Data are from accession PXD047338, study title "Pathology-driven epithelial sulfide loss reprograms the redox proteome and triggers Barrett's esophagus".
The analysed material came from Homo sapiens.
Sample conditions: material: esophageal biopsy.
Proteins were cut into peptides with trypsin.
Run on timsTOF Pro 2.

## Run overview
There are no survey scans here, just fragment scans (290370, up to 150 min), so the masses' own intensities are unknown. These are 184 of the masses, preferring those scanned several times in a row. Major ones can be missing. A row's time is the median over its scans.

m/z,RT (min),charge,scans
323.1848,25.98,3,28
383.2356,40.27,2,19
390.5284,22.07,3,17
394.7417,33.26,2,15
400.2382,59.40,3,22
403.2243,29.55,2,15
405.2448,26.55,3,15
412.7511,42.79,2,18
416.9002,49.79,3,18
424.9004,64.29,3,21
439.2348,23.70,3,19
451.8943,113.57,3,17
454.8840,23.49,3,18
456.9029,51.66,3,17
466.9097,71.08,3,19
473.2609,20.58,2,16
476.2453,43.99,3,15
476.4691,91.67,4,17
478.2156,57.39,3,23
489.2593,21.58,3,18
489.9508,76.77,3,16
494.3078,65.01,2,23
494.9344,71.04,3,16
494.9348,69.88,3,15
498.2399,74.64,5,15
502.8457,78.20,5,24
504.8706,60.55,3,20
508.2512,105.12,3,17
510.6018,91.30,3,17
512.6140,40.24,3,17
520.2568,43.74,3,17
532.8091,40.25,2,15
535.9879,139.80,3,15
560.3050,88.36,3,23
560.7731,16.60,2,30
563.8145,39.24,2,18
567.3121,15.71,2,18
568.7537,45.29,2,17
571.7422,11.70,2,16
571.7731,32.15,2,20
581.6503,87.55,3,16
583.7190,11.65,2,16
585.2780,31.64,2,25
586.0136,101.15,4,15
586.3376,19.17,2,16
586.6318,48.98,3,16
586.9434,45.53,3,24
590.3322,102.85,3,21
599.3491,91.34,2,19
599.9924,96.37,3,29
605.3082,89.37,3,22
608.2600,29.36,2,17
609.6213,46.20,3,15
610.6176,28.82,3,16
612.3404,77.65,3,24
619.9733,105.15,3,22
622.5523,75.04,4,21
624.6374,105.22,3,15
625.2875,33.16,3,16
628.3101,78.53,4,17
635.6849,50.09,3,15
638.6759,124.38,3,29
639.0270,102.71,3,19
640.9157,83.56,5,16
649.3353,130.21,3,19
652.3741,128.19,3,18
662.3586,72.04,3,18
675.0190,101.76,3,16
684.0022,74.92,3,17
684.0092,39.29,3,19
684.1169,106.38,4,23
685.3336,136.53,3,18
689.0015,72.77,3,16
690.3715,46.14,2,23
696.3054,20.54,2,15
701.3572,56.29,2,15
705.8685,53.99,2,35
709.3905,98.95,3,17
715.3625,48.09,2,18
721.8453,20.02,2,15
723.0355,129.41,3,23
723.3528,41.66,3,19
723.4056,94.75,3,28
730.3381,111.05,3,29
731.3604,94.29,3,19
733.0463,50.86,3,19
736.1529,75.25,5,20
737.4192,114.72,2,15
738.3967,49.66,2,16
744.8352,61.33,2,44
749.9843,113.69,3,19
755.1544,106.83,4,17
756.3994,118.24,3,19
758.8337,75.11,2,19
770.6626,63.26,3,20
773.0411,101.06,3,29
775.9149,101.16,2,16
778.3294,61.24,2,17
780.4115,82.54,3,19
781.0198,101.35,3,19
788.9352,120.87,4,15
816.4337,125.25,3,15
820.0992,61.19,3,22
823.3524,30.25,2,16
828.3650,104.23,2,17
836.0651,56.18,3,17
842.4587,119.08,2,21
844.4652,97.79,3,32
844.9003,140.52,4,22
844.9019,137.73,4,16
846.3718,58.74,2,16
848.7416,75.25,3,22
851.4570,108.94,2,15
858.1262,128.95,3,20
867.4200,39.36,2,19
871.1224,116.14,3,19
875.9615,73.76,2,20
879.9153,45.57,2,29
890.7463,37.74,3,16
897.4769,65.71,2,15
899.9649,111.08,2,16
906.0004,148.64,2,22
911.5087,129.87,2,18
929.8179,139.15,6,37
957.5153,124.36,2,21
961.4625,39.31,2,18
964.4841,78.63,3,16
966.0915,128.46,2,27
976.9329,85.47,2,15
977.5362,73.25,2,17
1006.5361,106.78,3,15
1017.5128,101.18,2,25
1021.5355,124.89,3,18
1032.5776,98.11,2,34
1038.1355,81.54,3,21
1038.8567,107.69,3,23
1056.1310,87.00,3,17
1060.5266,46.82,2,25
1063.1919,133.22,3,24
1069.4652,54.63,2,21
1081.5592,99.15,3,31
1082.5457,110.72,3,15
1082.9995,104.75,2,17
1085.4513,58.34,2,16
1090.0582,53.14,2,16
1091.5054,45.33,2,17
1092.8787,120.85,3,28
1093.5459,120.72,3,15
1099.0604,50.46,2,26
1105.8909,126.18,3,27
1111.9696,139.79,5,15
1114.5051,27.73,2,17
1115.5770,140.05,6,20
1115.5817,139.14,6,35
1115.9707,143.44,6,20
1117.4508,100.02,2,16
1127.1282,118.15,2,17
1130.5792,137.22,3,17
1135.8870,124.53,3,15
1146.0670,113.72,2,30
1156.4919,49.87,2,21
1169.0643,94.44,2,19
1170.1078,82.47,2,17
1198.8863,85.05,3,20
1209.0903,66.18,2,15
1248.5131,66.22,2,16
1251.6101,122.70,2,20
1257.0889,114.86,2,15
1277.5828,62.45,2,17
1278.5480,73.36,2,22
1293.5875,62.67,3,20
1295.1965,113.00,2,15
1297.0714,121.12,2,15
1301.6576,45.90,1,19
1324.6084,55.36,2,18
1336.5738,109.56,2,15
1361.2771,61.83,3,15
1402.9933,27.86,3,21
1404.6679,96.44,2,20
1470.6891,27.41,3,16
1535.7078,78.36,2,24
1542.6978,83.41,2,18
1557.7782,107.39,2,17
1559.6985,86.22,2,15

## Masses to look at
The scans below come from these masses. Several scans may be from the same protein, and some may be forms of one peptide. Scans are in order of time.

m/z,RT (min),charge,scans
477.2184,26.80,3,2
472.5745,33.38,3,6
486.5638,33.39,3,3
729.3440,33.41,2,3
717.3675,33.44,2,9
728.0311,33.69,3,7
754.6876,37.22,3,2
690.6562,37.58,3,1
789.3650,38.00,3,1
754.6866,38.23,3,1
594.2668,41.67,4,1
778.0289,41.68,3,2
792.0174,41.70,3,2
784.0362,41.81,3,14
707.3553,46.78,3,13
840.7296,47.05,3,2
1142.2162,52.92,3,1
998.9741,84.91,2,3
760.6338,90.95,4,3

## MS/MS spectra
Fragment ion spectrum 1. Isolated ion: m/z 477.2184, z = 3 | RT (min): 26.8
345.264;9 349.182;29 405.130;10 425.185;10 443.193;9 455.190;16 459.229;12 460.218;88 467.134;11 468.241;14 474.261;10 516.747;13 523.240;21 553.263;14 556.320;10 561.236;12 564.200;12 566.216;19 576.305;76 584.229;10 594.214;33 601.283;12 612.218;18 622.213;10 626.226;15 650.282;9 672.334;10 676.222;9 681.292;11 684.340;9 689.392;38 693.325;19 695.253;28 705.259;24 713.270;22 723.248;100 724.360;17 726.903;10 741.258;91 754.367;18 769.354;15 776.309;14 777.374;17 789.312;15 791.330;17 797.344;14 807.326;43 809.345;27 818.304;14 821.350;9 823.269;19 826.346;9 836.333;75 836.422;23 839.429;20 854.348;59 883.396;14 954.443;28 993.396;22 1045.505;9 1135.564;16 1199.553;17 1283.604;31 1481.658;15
Peptide candidates:
  EVASNSELVQSSR plus an aluminium ion in place of three protons (+23.958 Da), site not determined (prob. 40%)
Assignments:
m/z 723.248: b7-H2O
m/z 741.258: b7
m/z 460.218: y4-NH3
m/z 576.305: y5
m/z 836.333: b8-H2O
m/z 854.348: b8
m/z 689.392: y6
m/z 1283.604: y12-NH3
m/z 349.182: y3
m/z 713.270: a7
m/z 459.229: y4-H2O
m/z 601.283: y11(2+)
m/z 826.346: a8

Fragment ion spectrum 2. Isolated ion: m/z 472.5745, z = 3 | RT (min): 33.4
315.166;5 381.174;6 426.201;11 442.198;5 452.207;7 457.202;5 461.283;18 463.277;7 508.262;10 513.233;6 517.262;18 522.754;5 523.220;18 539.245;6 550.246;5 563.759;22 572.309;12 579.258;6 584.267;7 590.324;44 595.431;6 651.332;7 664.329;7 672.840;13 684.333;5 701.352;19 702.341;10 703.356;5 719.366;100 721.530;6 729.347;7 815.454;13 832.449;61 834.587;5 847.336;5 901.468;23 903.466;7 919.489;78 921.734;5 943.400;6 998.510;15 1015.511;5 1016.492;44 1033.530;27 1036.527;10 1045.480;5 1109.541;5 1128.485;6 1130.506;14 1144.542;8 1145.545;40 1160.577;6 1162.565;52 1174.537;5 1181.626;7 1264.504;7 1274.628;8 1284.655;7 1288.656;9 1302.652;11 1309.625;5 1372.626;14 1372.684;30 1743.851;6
Peptide candidates:
  AS[Dehydrated]LENSLEETKGR (prob. 70%)
  ASLE[Dehydrated]NSLEETKGR (prob. 10%)
  ASLENS[Dehydrated]LEETKGR (prob. 5%)
Too few site-determining ions to place the modification firmly.
Assignments for the first candidate:
m/z 719.366: y6
m/z 919.489: y8
m/z 832.449: y7
m/z 1162.565: y10
m/z 590.324: y5
m/z 1016.492: y9-NH3
m/z 1145.545: y10-NH3
m/z 1033.530: y9
m/z 901.468: y8-H2O
m/z 701.352: y6-H2O
m/z 461.283: y4
m/z 517.262: y9(2+)
m/z 672.840: y12(2+)
m/z 572.309: y5-H2O
m/z 702.341: y6-NH3
m/z 508.262: y9-H2O(2+)
m/z 664.329: y12-NH3(2+)
m/z 584.267: b6
m/z 1015.511: y9-H2O
m/z 315.166: internal NSL

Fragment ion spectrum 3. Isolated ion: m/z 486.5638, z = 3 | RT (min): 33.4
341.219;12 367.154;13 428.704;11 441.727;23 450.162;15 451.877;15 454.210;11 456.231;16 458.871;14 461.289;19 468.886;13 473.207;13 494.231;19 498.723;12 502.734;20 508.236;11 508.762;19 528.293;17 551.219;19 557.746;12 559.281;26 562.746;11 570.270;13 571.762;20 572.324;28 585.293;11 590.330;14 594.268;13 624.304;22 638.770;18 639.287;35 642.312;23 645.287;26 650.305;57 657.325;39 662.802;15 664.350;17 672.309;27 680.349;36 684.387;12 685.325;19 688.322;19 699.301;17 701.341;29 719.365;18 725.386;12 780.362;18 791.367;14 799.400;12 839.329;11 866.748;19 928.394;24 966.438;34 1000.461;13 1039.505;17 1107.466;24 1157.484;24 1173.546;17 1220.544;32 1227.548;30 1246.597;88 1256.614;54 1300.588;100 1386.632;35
Peptide candidates:
  ASLENSLEETKGR, carrying an aluminium ion in place of three protons (+23.958 Da) at an undetermined site (prob. 40%)
Assignments:
m/z 650.305: y11(2+)
m/z 1386.632: y12
m/z 572.324: y5-H2O
m/z 461.289: y4
m/z 685.325: y12-NH3(2+)
m/z 590.330: y5
m/z 428.704: y7(2+)

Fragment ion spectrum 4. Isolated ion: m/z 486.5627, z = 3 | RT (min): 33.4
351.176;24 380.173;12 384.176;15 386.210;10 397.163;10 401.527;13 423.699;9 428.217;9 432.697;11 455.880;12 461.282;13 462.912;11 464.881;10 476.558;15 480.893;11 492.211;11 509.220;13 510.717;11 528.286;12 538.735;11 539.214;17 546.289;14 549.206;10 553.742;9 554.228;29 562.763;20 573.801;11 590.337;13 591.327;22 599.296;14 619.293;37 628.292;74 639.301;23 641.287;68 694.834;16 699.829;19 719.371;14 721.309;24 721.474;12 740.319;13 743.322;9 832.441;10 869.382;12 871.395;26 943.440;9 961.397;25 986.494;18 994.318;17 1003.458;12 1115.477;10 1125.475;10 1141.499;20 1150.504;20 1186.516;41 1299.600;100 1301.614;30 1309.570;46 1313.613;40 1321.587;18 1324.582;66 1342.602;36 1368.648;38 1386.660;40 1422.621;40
Peptide candidates:
  ASLENSLEETKGR with an aluminium ion in place of three protons (+23.958 Da); the site is not settled (prob. 90%)
Assignments:
m/z 1299.600: y11
m/z 1186.516: y10
m/z 1386.660: y12
m/z 1368.648: y12-H2O
m/z 351.176: y6-H2O(2+)
m/z 721.309: b7-H2O
m/z 539.214: b5
m/z 719.371: y6
m/z 461.282: y4
m/z 590.337: y5
m/z 480.893: parent-NH3(3+)
m/z 832.441: y7

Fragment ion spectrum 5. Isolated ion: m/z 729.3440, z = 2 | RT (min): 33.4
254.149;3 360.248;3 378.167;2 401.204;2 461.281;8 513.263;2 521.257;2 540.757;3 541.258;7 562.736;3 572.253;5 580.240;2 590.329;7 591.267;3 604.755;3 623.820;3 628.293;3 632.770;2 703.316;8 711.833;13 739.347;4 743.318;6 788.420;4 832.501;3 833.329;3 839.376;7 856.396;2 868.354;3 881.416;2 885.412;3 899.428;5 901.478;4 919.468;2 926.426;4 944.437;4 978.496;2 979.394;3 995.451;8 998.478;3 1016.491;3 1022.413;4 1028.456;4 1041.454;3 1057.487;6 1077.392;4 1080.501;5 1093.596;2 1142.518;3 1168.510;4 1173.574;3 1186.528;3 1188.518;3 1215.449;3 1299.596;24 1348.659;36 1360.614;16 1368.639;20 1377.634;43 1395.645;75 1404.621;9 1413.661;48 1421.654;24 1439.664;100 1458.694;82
Peptide candidates:
  ASLENSLEETKGR plus an aluminium ion in place of three protons (+23.958 Da), site not determined (prob. 40%)
Assignments:
m/z 1299.596: y11
m/z 1368.639: y12-H2O
m/z 461.281: y4
m/z 590.329: y5
m/z 839.376: y7-NH3
m/z 1057.487: y9
m/z 743.318: y6
m/z 926.426: y8-NH3
m/z 1168.510: y10-H2O
m/z 1186.528: y10
m/z 254.149: b3-H2O
m/z 868.354: b8
m/z 979.394: b9-H2O
m/z 401.204: b4
m/z 856.396: y7

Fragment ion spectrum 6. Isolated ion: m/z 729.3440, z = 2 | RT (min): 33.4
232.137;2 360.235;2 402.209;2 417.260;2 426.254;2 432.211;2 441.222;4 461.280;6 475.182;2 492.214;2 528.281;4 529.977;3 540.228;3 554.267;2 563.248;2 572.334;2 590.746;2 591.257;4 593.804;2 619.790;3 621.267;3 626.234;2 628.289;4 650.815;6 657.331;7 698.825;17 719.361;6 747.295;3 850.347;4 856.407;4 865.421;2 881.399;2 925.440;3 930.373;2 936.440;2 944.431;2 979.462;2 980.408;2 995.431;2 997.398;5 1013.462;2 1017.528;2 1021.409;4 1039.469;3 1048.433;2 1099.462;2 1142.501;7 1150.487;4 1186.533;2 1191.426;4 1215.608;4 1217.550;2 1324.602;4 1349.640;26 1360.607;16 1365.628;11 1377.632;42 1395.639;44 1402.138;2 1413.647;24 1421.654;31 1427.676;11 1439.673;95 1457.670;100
Peptide candidates:
  ASLENSLEETKGR with an aluminium ion in place of three protons (+23.958 Da) (unlocalised) (prob. 40%)
Assignments:
m/z 1457.670: parent
m/z 719.361: y6
m/z 461.280: y4
m/z 997.398: b9
m/z 850.347: b8-H2O
m/z 626.234: b6
m/z 1186.533: y10
m/z 232.137: y2
m/z 360.235: y3

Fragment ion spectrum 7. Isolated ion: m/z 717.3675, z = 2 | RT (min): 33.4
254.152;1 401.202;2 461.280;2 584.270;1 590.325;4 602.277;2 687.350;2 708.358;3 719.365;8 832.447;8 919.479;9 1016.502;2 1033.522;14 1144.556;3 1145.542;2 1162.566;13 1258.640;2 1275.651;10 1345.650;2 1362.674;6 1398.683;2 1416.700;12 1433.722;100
Relative to scan 4, this peptide measures about 23.95 Da lighter. Shared peaks include scan 4's y4, y5, y6 and y7. Moved by the same mass: scan 4's y10 to 1162.566, y11 to 1275.651.
Peptide candidates:
  ASLENSLEETKGR (prob. 99%)
Assignments:
m/z 1433.722: parent
m/z 1033.522: y9
m/z 1162.566: y10
m/z 1275.651: y11
m/z 919.479: y8
m/z 832.447: y7
m/z 719.365: y6
m/z 1362.674: y12
m/z 590.325: y5
m/z 1144.556: y10-H2O
m/z 708.358: parent-H2O(2+)
m/z 1145.542: y10-NH3
m/z 1345.650: y12-NH3
m/z 1016.502: y9-NH3
m/z 461.280: y4
m/z 602.277: b6
m/z 401.202: b4
m/z 584.270: b6-H2O
m/z 254.152: b3-H2O

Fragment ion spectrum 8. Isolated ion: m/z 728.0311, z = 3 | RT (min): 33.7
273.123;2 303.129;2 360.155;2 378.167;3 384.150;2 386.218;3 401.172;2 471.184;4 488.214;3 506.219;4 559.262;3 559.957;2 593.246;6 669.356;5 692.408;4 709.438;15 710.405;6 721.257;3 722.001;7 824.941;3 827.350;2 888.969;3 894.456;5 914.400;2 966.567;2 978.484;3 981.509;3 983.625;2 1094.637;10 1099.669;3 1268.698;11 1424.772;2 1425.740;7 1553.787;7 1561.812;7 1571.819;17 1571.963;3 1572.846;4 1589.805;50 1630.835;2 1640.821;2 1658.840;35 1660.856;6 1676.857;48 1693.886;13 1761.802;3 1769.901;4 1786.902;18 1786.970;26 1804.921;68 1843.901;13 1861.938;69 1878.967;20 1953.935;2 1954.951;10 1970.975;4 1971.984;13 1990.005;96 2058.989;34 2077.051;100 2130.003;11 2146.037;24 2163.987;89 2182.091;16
Peptide candidates:
  QTRPILKEQSSSSFSQGQSS (prob. 99%)
Assignments:
m/z 2077.051: b19
m/z 1990.005: b18
m/z 1861.938: b17
m/z 1804.921: b16
m/z 1589.805: b14
m/z 1676.857: b15
m/z 1658.840: b15-H2O
m/z 2058.989: b19-H2O
m/z 1786.902: b16-H2O
m/z 1571.819: b14-H2O
m/z 709.438: b6
m/z 1843.901: b17-H2O
m/z 1971.984: b18-H2O
m/z 1268.698: b11
m/z 1094.637: b9
m/z 1425.740: b13-NH3
m/z 593.246: y6
m/z 669.356: b12-H2O(2+)
m/z 894.456: b16-NH3(2+)
m/z 692.408: b6-NH3
m/z 506.219: y5
m/z 378.167: y4
m/z 488.214: y5-H2O
m/z 386.218: b3
m/z 827.350: y8
m/z 914.400: y9
m/z 360.155: y4-H2O
m/z 966.567: b8
m/z 1424.772: b13-H2O
m/z 303.129: y3-H2O

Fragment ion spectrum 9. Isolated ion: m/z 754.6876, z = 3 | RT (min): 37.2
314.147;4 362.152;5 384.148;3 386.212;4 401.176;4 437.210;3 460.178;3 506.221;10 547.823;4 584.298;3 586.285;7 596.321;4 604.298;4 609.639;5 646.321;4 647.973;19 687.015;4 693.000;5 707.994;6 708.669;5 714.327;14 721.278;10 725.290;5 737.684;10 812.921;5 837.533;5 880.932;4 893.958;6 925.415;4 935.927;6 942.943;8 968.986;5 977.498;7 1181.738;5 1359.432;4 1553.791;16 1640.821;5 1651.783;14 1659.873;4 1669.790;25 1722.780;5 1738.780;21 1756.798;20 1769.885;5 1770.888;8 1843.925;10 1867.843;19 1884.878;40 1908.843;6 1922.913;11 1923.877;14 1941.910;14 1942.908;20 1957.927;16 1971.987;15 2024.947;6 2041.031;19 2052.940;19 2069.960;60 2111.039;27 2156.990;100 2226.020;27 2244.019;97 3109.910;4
Peptide candidates:
  QTRPILKEQSSS[Phospho]SFSQGQSS (prob. 15%)
  QTRPILKEQSSSS[Phospho]FSQGQSS (prob. 15%)
  QTRPILKEQSSSSFS[Phospho]QGQSS (prob. 10%)
  QTRPILKEQSS[Phospho]SSFSQGQSS (prob. 10%)
Too few site-determining ions to place the modification firmly.
Assignments for the first candidate:
m/z 2156.990: b19
m/z 2069.960: b18
m/z 1884.878: b16
m/z 1669.790: b14
m/z 1942.908: b17 iso1
m/z 1756.798: b15
m/z 1867.843: b16-NH3
m/z 2052.940: b18-NH3
m/z 1971.987: b18-H3PO4
m/z 1651.783: b14-H2O
m/z 1941.910: b17
m/z 1923.877: b17-H2O
m/z 1843.925: b17-H3PO4
m/z 506.221: y5
m/z 942.943: b16(2+)
m/z 893.958: b16-H3PO4(2+)
m/z 837.533: b7
m/z 547.823: b9(2+)
m/z 401.176: internal SQGQ
m/z 386.212: b3
m/z 314.147: internal QGQ

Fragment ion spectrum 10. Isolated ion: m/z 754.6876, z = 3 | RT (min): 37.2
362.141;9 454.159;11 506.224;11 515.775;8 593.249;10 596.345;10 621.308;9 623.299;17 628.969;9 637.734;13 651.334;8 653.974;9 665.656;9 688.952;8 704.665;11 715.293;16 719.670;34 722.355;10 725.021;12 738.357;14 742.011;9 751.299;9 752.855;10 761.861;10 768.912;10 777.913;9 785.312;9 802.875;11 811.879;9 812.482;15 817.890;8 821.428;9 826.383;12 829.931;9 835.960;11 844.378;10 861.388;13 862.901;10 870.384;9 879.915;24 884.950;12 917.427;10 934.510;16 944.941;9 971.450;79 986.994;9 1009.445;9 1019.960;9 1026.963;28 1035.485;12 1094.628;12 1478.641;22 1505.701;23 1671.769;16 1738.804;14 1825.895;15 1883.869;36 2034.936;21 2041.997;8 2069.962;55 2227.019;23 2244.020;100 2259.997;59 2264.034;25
Peptide candidates:
  QTRPILKEQSSSS[Phospho]FSQGQSS (prob. 25%)
  QTRPILKEQSSS[Phospho]SFSQGQSS (prob. 20%)
  QTRPILKEQSS[Phospho]SSFSQGQSS (prob. 20%)
  QTRPILKEQS[Phospho]SSSFSQGQSS (prob. 15%)
Too few site-determining ions to place the modification firmly.
Assignments for the first candidate:
m/z 971.450: b17(2+)
m/z 2069.962: b18
m/z 1026.963: b18-NH3(2+)
m/z 1505.701: b13-NH3
m/z 1738.804: b15-H2O
m/z 1035.485: b18(2+)
m/z 1094.628: b9
m/z 826.383: b14-H2O(2+)
m/z 506.224: y5
m/z 596.345: b5
m/z 761.861: b13(2+)
m/z 752.855: b13-H2O(2+)
m/z 593.249: y6
m/z 829.931: b15-H3PO4(2+)

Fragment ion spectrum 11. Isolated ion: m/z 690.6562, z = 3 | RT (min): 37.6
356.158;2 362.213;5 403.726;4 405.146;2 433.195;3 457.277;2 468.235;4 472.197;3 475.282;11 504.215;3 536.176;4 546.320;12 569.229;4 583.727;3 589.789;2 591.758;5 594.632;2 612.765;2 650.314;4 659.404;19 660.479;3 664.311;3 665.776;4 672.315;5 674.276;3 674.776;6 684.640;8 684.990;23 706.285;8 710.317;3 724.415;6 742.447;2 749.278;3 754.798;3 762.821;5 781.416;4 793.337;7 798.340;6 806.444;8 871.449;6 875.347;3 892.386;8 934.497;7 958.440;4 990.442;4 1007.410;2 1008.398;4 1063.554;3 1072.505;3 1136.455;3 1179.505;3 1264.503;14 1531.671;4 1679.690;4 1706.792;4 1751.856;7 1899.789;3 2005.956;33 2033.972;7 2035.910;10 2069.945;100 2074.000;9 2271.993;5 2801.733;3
Peptide candidates:
  GPM[Dioxidation]SMKEVDEQM[Oxidation]LAIQSK (prob. 75%)
  GPMSM[Dioxidation]KEVDEQM[Oxidation]LAIQSK (prob. 15%)
Too few site-determining ions to place the modification firmly.
Assignments for the first candidate:
m/z 2069.945: parent
m/z 684.990: parent-NH3(3+)
m/z 659.404: y6
m/z 1264.503: b11
m/z 546.320: y5
m/z 475.282: y4
m/z 706.285: b12(2+)
m/z 892.386: b8
m/z 806.444: y7
m/z 684.640: parent-H2O(3+)
m/z 934.497: y8
m/z 793.337: b7
m/z 798.340: b14(2+)
m/z 762.821: b13(2+)
m/z 958.440: y16(2+)
m/z 1531.671: b14-CH4SO
m/z 403.726: y7(2+)
m/z 536.176: b5
m/z 875.347: b8-NH3
m/z 504.215: b9(2+)
m/z 1136.455: b10
m/z 1063.554: y9
m/z 742.447: y7-CH4SO
m/z 589.789: y10(2+)
m/z 405.146: b4
m/z 457.277: y4-H2O
m/z 1007.410: b9

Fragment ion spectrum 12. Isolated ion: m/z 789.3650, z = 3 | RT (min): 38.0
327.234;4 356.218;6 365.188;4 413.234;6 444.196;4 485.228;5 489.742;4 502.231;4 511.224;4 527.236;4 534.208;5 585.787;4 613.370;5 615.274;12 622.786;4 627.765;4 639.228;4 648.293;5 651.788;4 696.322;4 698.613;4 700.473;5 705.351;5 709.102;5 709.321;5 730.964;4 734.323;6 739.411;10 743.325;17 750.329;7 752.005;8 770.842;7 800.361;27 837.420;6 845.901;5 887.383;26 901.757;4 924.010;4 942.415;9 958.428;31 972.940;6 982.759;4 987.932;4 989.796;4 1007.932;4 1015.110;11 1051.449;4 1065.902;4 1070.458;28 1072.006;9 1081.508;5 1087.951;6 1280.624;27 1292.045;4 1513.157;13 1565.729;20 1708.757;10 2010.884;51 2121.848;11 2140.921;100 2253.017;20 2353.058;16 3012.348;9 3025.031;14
Peptide candidates: no peptide assigned

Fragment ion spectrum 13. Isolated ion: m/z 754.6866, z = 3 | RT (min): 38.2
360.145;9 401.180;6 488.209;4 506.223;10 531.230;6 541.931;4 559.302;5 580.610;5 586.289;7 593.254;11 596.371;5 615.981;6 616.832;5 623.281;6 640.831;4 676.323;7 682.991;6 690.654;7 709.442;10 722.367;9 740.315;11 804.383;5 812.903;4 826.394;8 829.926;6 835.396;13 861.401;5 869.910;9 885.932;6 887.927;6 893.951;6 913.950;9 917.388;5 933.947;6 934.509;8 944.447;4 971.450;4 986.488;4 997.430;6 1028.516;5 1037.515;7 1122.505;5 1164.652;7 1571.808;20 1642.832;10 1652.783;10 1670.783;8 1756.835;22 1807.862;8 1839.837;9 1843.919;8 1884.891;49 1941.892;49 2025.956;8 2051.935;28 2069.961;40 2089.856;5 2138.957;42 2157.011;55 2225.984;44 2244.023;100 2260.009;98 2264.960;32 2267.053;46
Peptide candidates:
  QTRPILKEQSSS[Phospho]SFSQGQSS (prob. 20%)
  QTRPILKEQSS[Phospho]SSFSQGQSS (prob. 15%)
  QTRPILKEQSSSS[Phospho]FSQGQSS (prob. 15%)
Too few site-determining ions to place the modification firmly.
Assignments for the first candidate:
m/z 2157.011: b19
m/z 1941.892: b17
m/z 1884.891: b16
m/z 2138.957: b19-H2O
m/z 2069.961: b18
m/z 2051.935: b18-H2O
m/z 1756.835: b15
m/z 1571.808: b14-H3PO4
m/z 835.396: b14(2+)
m/z 593.254: y6
m/z 740.315: y7
m/z 506.223: y5
m/z 1652.783: b14-NH3
m/z 709.442: b6
m/z 869.910: b15-H2O(2+)
m/z 360.145: y4-H2O
m/z 826.394: b14-H2O(2+)
m/z 1843.919: b17-H3PO4
m/z 1164.652: b10-NH3
m/z 933.947: b16-H2O(2+)
m/z 893.951: b16-H3PO4(2+)
m/z 401.180: internal SQGQ
m/z 829.926: b15-H3PO4(2+)
m/z 488.209: y5-H2O
m/z 971.450: b17(2+)
m/z 986.488: b18-H3PO4(2+)

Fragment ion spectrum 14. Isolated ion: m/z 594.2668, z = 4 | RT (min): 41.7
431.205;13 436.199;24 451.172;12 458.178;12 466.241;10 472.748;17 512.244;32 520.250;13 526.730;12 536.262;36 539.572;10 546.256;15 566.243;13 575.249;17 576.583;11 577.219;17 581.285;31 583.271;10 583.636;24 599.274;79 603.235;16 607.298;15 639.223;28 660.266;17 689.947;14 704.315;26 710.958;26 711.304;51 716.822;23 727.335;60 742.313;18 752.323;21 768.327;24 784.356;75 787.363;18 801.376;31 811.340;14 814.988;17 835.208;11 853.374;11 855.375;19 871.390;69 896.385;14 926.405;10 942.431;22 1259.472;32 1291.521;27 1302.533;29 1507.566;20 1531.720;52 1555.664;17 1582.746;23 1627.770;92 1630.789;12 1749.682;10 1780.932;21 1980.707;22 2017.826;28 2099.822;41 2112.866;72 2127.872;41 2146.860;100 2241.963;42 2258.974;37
Peptide candidates:
  LLEGEDAHLSSQQASGQSYSSR with an aluminium ion in place of three protons (+23.958 Da); the site is not settled (prob. 40%)
Assignments:
m/z 599.274: y5
m/z 784.356: y7
m/z 2112.866: b20
m/z 871.390: y8
m/z 727.335: y6
m/z 512.244: y4
m/z 436.199: y8(2+)
m/z 716.822: b13(2+)
m/z 942.431: y9
m/z 752.323: b14(2+)
m/z 896.385: y17-NH3(2+)
m/z 566.243: b5
m/z 853.374: y8-H2O

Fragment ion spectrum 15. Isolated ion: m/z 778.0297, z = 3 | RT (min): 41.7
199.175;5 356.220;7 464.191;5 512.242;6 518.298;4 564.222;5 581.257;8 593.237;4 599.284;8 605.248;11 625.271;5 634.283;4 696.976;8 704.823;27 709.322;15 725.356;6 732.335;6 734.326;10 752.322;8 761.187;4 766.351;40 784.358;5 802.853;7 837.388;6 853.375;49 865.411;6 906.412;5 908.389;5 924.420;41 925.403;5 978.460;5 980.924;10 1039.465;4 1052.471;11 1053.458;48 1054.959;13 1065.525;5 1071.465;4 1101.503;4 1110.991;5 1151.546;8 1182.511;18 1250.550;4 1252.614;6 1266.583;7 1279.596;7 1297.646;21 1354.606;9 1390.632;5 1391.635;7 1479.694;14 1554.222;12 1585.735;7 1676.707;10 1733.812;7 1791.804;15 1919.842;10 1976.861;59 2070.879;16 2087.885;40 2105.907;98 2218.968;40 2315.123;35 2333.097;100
Peptide candidates: no peptide assigned

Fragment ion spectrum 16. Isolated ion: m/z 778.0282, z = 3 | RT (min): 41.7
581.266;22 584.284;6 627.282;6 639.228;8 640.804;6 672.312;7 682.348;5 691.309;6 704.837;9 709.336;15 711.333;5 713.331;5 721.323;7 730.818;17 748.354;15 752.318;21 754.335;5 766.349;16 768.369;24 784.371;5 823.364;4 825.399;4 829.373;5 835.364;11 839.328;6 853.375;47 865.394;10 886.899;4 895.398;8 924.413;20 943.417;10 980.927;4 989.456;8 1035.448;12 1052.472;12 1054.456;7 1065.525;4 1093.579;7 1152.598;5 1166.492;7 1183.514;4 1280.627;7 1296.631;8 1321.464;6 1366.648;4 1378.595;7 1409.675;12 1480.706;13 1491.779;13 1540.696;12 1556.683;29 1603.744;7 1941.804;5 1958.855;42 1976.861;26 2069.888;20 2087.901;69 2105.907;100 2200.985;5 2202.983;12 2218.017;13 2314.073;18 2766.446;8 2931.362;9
Peptide candidates:
  LLEGEDAHLSSQQASGQSYS[Dehydrated]SR (prob. 15%)
  LLEGEDAHLSSQQASGQSYSS[Dehydrated]R (prob. 15%)
  LLEGEDAHLSSQQASGQS[Dehydrated]YSSR (prob. 15%)
Too few site-determining ions to place the modification firmly.
Assignments for the first candidate:
m/z 2105.907: y20
m/z 2087.901: y20-H2O
m/z 853.375: y8
m/z 1958.855: y19-H2O
m/z 1976.861: y19
m/z 581.266: y5
m/z 924.413: y9
m/z 766.349: y7
m/z 709.336: y6
m/z 1035.448: y10-NH3
m/z 1052.472: y10
m/z 835.364: y8-H2O
m/z 865.394: b8
m/z 704.837: b13(2+)
m/z 1280.627: b12
m/z 691.309: y6-H2O
m/z 640.804: b12(2+)
m/z 2200.985: y21-H2O
m/z 829.373: y16-H2O(2+)
m/z 1065.525: b10
m/z 886.899: y17-H2O(2+)

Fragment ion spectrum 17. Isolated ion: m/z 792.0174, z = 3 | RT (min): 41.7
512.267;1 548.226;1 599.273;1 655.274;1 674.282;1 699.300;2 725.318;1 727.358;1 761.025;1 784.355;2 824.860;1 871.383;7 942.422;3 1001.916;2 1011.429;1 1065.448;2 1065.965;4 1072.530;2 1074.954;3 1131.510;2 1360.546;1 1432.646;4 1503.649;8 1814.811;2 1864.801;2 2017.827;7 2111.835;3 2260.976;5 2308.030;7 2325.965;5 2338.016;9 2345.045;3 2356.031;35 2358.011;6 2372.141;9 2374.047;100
Peptide candidates:
  LLEGEDAHLSSQQASGQSYSSR and an aluminium ion in place of three protons (+23.958 Da), position not fixed by the fragments (prob. 40%)
Assignments:
m/z 2374.047: parent
m/z 1503.649: b14
m/z 871.383: y8
m/z 2260.976: y21
m/z 1432.646: b13
m/z 942.422: y9
m/z 784.355: y7
m/z 1065.448: y20-H2O(2+)
m/z 599.273: y5
m/z 548.226: b5-H2O

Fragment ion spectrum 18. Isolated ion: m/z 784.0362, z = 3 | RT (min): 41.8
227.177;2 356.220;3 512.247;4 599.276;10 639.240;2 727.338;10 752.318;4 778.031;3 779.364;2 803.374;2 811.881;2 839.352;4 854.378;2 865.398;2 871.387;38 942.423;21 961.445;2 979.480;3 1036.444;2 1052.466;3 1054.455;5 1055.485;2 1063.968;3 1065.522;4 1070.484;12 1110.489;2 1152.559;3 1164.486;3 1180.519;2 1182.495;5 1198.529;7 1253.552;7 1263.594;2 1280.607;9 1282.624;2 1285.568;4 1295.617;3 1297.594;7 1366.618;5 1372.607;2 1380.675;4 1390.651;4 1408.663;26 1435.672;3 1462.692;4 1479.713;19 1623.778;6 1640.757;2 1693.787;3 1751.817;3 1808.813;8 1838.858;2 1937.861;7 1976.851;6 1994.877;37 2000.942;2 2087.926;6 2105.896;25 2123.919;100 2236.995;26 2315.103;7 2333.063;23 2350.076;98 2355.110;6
Peptide candidates:
  LLEGEDAHLSSQQASGQSYSSR (prob. 99%)
Assignments:
m/z 2123.919: y20
m/z 2350.076: parent
m/z 871.387: y8
m/z 1994.877: y19
m/z 2236.995: y21
m/z 1408.663: b13
m/z 2105.896: y20-H2O
m/z 942.423: y9
m/z 1479.713: b14
m/z 1070.484: y10
m/z 599.276: y5
m/z 727.338: y6
m/z 1280.607: b12
m/z 1808.813: y17
m/z 1198.529: y11
m/z 1937.861: y18
m/z 1976.851: y19-H2O
m/z 1623.778: b16
m/z 1462.692: b14-NH3
m/z 1065.522: b10
m/z 1390.651: b13-H2O
m/z 1285.568: y12
m/z 1380.675: a13
m/z 512.247: y4
m/z 778.031: parent-H2O(3+)
m/z 1052.466: y10-H2O
m/z 1152.559: b11
m/z 356.220: b3
m/z 1693.787: y16
m/z 1751.817: b17
m/z 854.378: y8-NH3
m/z 865.398: b8
m/z 1263.594: b12-NH3
m/z 227.177: b2
m/z 811.881: y15(2+)
m/z 1838.858: b18
m/z 803.374: b16-H2O(2+)
m/z 1372.607: y13
m/z 1110.489: y21-NH3(2+)
m/z 1036.444: b20-NH3(2+)
m/z 1180.519: y11-H2O

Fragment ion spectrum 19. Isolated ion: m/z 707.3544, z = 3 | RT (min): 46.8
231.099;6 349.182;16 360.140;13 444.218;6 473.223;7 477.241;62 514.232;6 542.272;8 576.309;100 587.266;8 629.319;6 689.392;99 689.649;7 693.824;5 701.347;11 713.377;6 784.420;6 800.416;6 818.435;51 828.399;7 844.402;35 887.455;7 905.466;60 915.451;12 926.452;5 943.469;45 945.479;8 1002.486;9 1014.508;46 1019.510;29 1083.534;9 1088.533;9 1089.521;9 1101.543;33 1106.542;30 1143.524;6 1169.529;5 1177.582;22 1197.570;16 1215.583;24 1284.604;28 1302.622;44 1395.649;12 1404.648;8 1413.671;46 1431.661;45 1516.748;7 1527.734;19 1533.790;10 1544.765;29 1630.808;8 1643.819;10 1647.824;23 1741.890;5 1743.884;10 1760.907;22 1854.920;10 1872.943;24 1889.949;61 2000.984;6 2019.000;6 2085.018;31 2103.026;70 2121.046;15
Peptide candidates:
  TEELNKEVASNSELVQSSR (prob. 99%)
Assignments:
m/z 576.309: y5
m/z 689.392: y6
m/z 477.241: y4
m/z 1889.949: y17
m/z 905.466: y8
m/z 818.435: y7
m/z 1014.508: b9
m/z 1431.661: b13
m/z 943.469: b8
m/z 1302.622: b12
m/z 844.402: b7
m/z 1101.543: b10
m/z 1106.542: y10
m/z 1019.510: y9
m/z 1284.604: b12-H2O
m/z 1872.943: y17-NH3
m/z 1215.583: b11
m/z 1647.824: y15
m/z 1760.907: y16
m/z 1177.582: y11
m/z 349.182: y3
m/z 1197.570: b11-H2O
m/z 360.140: b3
m/z 701.347: parent-H2O(3+)
m/z 1533.790: y14
m/z 1743.884: y16-NH3
m/z 1643.819: b15
m/z 1002.486: y9-NH3
m/z 1083.534: b10-H2O
m/z 1089.521: y10-NH3
m/z 1088.533: y10-H2O
m/z 945.479: y17(2+)
m/z 1630.808: y15-NH3
m/z 542.272: b10-H2O(2+)
m/z 587.266: b5
m/z 887.455: y8-H2O
m/z 473.223: b4
m/z 1516.748: y14-NH3
m/z 2000.984: y18-H2O
m/z 231.099: b2
m/z 2019.000: y18
m/z 926.452: b8-NH3

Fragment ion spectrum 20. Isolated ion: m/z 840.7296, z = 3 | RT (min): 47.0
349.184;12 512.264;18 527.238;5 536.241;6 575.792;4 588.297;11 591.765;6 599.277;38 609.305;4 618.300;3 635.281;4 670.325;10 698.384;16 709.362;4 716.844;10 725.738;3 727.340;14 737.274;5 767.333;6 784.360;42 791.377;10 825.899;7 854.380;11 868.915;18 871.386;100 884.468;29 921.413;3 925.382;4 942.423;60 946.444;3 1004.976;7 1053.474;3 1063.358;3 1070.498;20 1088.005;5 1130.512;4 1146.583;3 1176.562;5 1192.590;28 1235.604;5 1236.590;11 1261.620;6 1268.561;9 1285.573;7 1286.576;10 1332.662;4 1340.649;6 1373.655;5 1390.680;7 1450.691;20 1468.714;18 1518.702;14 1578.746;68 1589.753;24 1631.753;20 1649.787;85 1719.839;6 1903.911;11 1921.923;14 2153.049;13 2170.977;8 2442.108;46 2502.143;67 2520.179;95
Peptide candidates: unknown

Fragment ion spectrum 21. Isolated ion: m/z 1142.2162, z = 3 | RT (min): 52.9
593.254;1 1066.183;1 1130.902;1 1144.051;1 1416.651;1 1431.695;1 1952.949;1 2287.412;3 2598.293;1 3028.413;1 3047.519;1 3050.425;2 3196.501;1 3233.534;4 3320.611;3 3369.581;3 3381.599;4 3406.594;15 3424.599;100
Peptide candidates:
  EVFTSSSSSSSRQTRPILKEQSSSSFSQGQSS at M+1 (prob. 30%)
Assignments:
m/z 593.254: y6
m/z 1952.949: y18
m/z 3028.413: b28-H2O

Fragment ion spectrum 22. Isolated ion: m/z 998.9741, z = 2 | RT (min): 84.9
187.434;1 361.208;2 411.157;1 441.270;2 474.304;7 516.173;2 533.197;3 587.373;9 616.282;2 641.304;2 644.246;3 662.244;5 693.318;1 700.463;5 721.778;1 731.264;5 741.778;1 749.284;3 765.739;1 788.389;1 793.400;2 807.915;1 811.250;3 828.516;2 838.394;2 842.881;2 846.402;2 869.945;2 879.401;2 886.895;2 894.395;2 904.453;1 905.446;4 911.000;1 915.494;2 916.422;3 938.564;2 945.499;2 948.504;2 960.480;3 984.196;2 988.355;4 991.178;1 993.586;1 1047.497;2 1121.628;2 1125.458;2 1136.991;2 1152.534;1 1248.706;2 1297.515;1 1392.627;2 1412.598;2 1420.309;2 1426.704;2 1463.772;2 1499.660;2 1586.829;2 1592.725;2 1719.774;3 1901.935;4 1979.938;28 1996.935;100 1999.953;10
Peptide candidates:
  EM[Oxidation]EQQSQEYQILLDVK (prob. 85%)
Assignments:
m/z 587.373: y5
m/z 662.244: b5
m/z 700.463: y6
m/z 731.264: b6-H2O
m/z 988.355: b8-H2O
m/z 644.246: b5-H2O
m/z 749.284: b6
m/z 828.516: y7
m/z 1248.706: y10
m/z 516.173: b4-H2O
m/z 1463.772: y12
m/z 361.208: y3
m/z 1297.515: b10

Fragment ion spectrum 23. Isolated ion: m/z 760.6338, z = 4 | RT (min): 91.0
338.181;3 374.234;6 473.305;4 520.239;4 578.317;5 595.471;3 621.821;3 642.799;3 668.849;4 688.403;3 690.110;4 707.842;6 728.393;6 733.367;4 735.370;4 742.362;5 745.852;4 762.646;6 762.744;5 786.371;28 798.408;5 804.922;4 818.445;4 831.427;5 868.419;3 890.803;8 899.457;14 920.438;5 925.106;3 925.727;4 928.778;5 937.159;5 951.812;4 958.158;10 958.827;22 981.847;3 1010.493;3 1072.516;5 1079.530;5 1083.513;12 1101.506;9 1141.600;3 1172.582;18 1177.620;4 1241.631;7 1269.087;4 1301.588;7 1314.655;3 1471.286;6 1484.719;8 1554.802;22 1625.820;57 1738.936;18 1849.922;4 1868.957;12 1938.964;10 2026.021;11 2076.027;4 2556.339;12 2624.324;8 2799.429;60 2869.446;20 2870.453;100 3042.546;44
Peptide candidates:
  RLEASDGGLDSAELAAELGM[Oxidation]EHQAVVGAVK (prob. 90%)
Assignments:
m/z 1625.820: y16
m/z 786.371: b8
m/z 1554.802: y15
m/z 1738.936: y17
m/z 899.457: b9
m/z 1083.513: b11-H2O
m/z 2026.021: y20
m/z 1938.964: y19
m/z 1101.506: b11
m/z 1241.631: y12
m/z 1301.588: b13
m/z 707.842: b14(2+)
m/z 374.234: y4
m/z 733.367: y14-H2O(2+)
m/z 668.849: y13-H2O(2+)
m/z 473.305: y5
m/z 1849.922: y18-H2O
m/z 1177.620: y12-CH4SO
m/z 642.799: b13-NH3(2+)

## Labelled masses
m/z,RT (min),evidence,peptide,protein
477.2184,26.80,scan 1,EVASNSELVQSSR with an aluminium ion in place of three protons (+23.958 Da) (unlocalised) (only a guess),"KRT16 (or a close relative), a contaminant, if the peptide is right"
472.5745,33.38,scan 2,AS[Dehydrated]LENSLEETKGR (site uncertain),"KRT16 (or a close relative), a contaminant"
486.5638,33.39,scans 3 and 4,"ASLENSLEETKGR, carrying an aluminium ion in place of three protons (+23.958 Da) at an undetermined site","KRT16 (or a close relative), a contaminant"
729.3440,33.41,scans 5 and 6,"ASLENSLEETKGR and an aluminium ion in place of three protons (+23.958 Da), position not fixed by the fragments (only a guess)","KRT16 (or a close relative), a contaminant, if the peptide is right"
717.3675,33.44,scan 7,ASLENSLEETKGR,"KRT16 (or a close relative), a contaminant"
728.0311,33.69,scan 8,QTRPILKEQSSSSFSQGQSS,"KRT16 (or a close relative), a contaminant"
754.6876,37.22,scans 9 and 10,QTRPILKEQSSSS[Phospho]FSQGQSS (only a guess),"KRT16 (or a close relative), a contaminant, if the peptide is right"
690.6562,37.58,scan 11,GPM[Dioxidation]SMKEVDEQM[Oxidation]LAIQSK (site uncertain),TUBB6
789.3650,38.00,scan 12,unknown,-
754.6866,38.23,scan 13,QTRPILKEQSSS[Phospho]SFSQGQSS (only a guess),"KRT16 (or a close relative), a contaminant, if the peptide is right"
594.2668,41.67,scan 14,"LLEGEDAHLSSQQASGQSYSSR plus an aluminium ion in place of three protons (+23.958 Da), site not determined (only a guess)","KRT16 (or a close relative), a contaminant, if the peptide is right"
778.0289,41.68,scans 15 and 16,LLEGEDAHLSSQQASGQSYS[Dehydrated]SR (only a guess),"KRT16 (or a close relative), a contaminant, if the peptide is right"
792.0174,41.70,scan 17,"LLEGEDAHLSSQQASGQSYSSR plus an aluminium ion in place of three protons (+23.958 Da), site not determined (only a guess)","KRT16 (or a close relative), a contaminant, if the peptide is right"
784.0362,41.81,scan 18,LLEGEDAHLSSQQASGQSYSSR,"KRT16 (or a close relative), a contaminant"
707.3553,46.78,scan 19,TEELNKEVASNSELVQSSR,"KRT16 (or a close relative), a contaminant"
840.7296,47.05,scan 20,unknown,-
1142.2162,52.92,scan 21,EVFTSSSSSSSRQTRPILKEQSSSSFSQGQSS at M+1 (only a guess),"KRT16 (or a close relative), a contaminant, if the peptide is right"
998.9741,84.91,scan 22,EM[Oxidation]EQQSQEYQILLDVK,"KRT16 (or a close relative), a contaminant"
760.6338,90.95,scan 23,RLEASDGGLDSAELAAELGM[Oxidation]EHQAVVGAVK,FARSA

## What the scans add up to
- Scans 2, 4, 7, 8, 18, 19 and 22: 5 peptides of Keratin, type I cytoskeletal 16 (KRT16, P08779), a common contaminant. These scans cover residues 312-330, 355-367, 392-407, 420-441 and 454-473 of its 473 residues. 1 of the peptides could also come from a close relative. Scans 1, 3, 5, 6, 9, 10, 13, 14, 16, 17 and 21 may belong here too.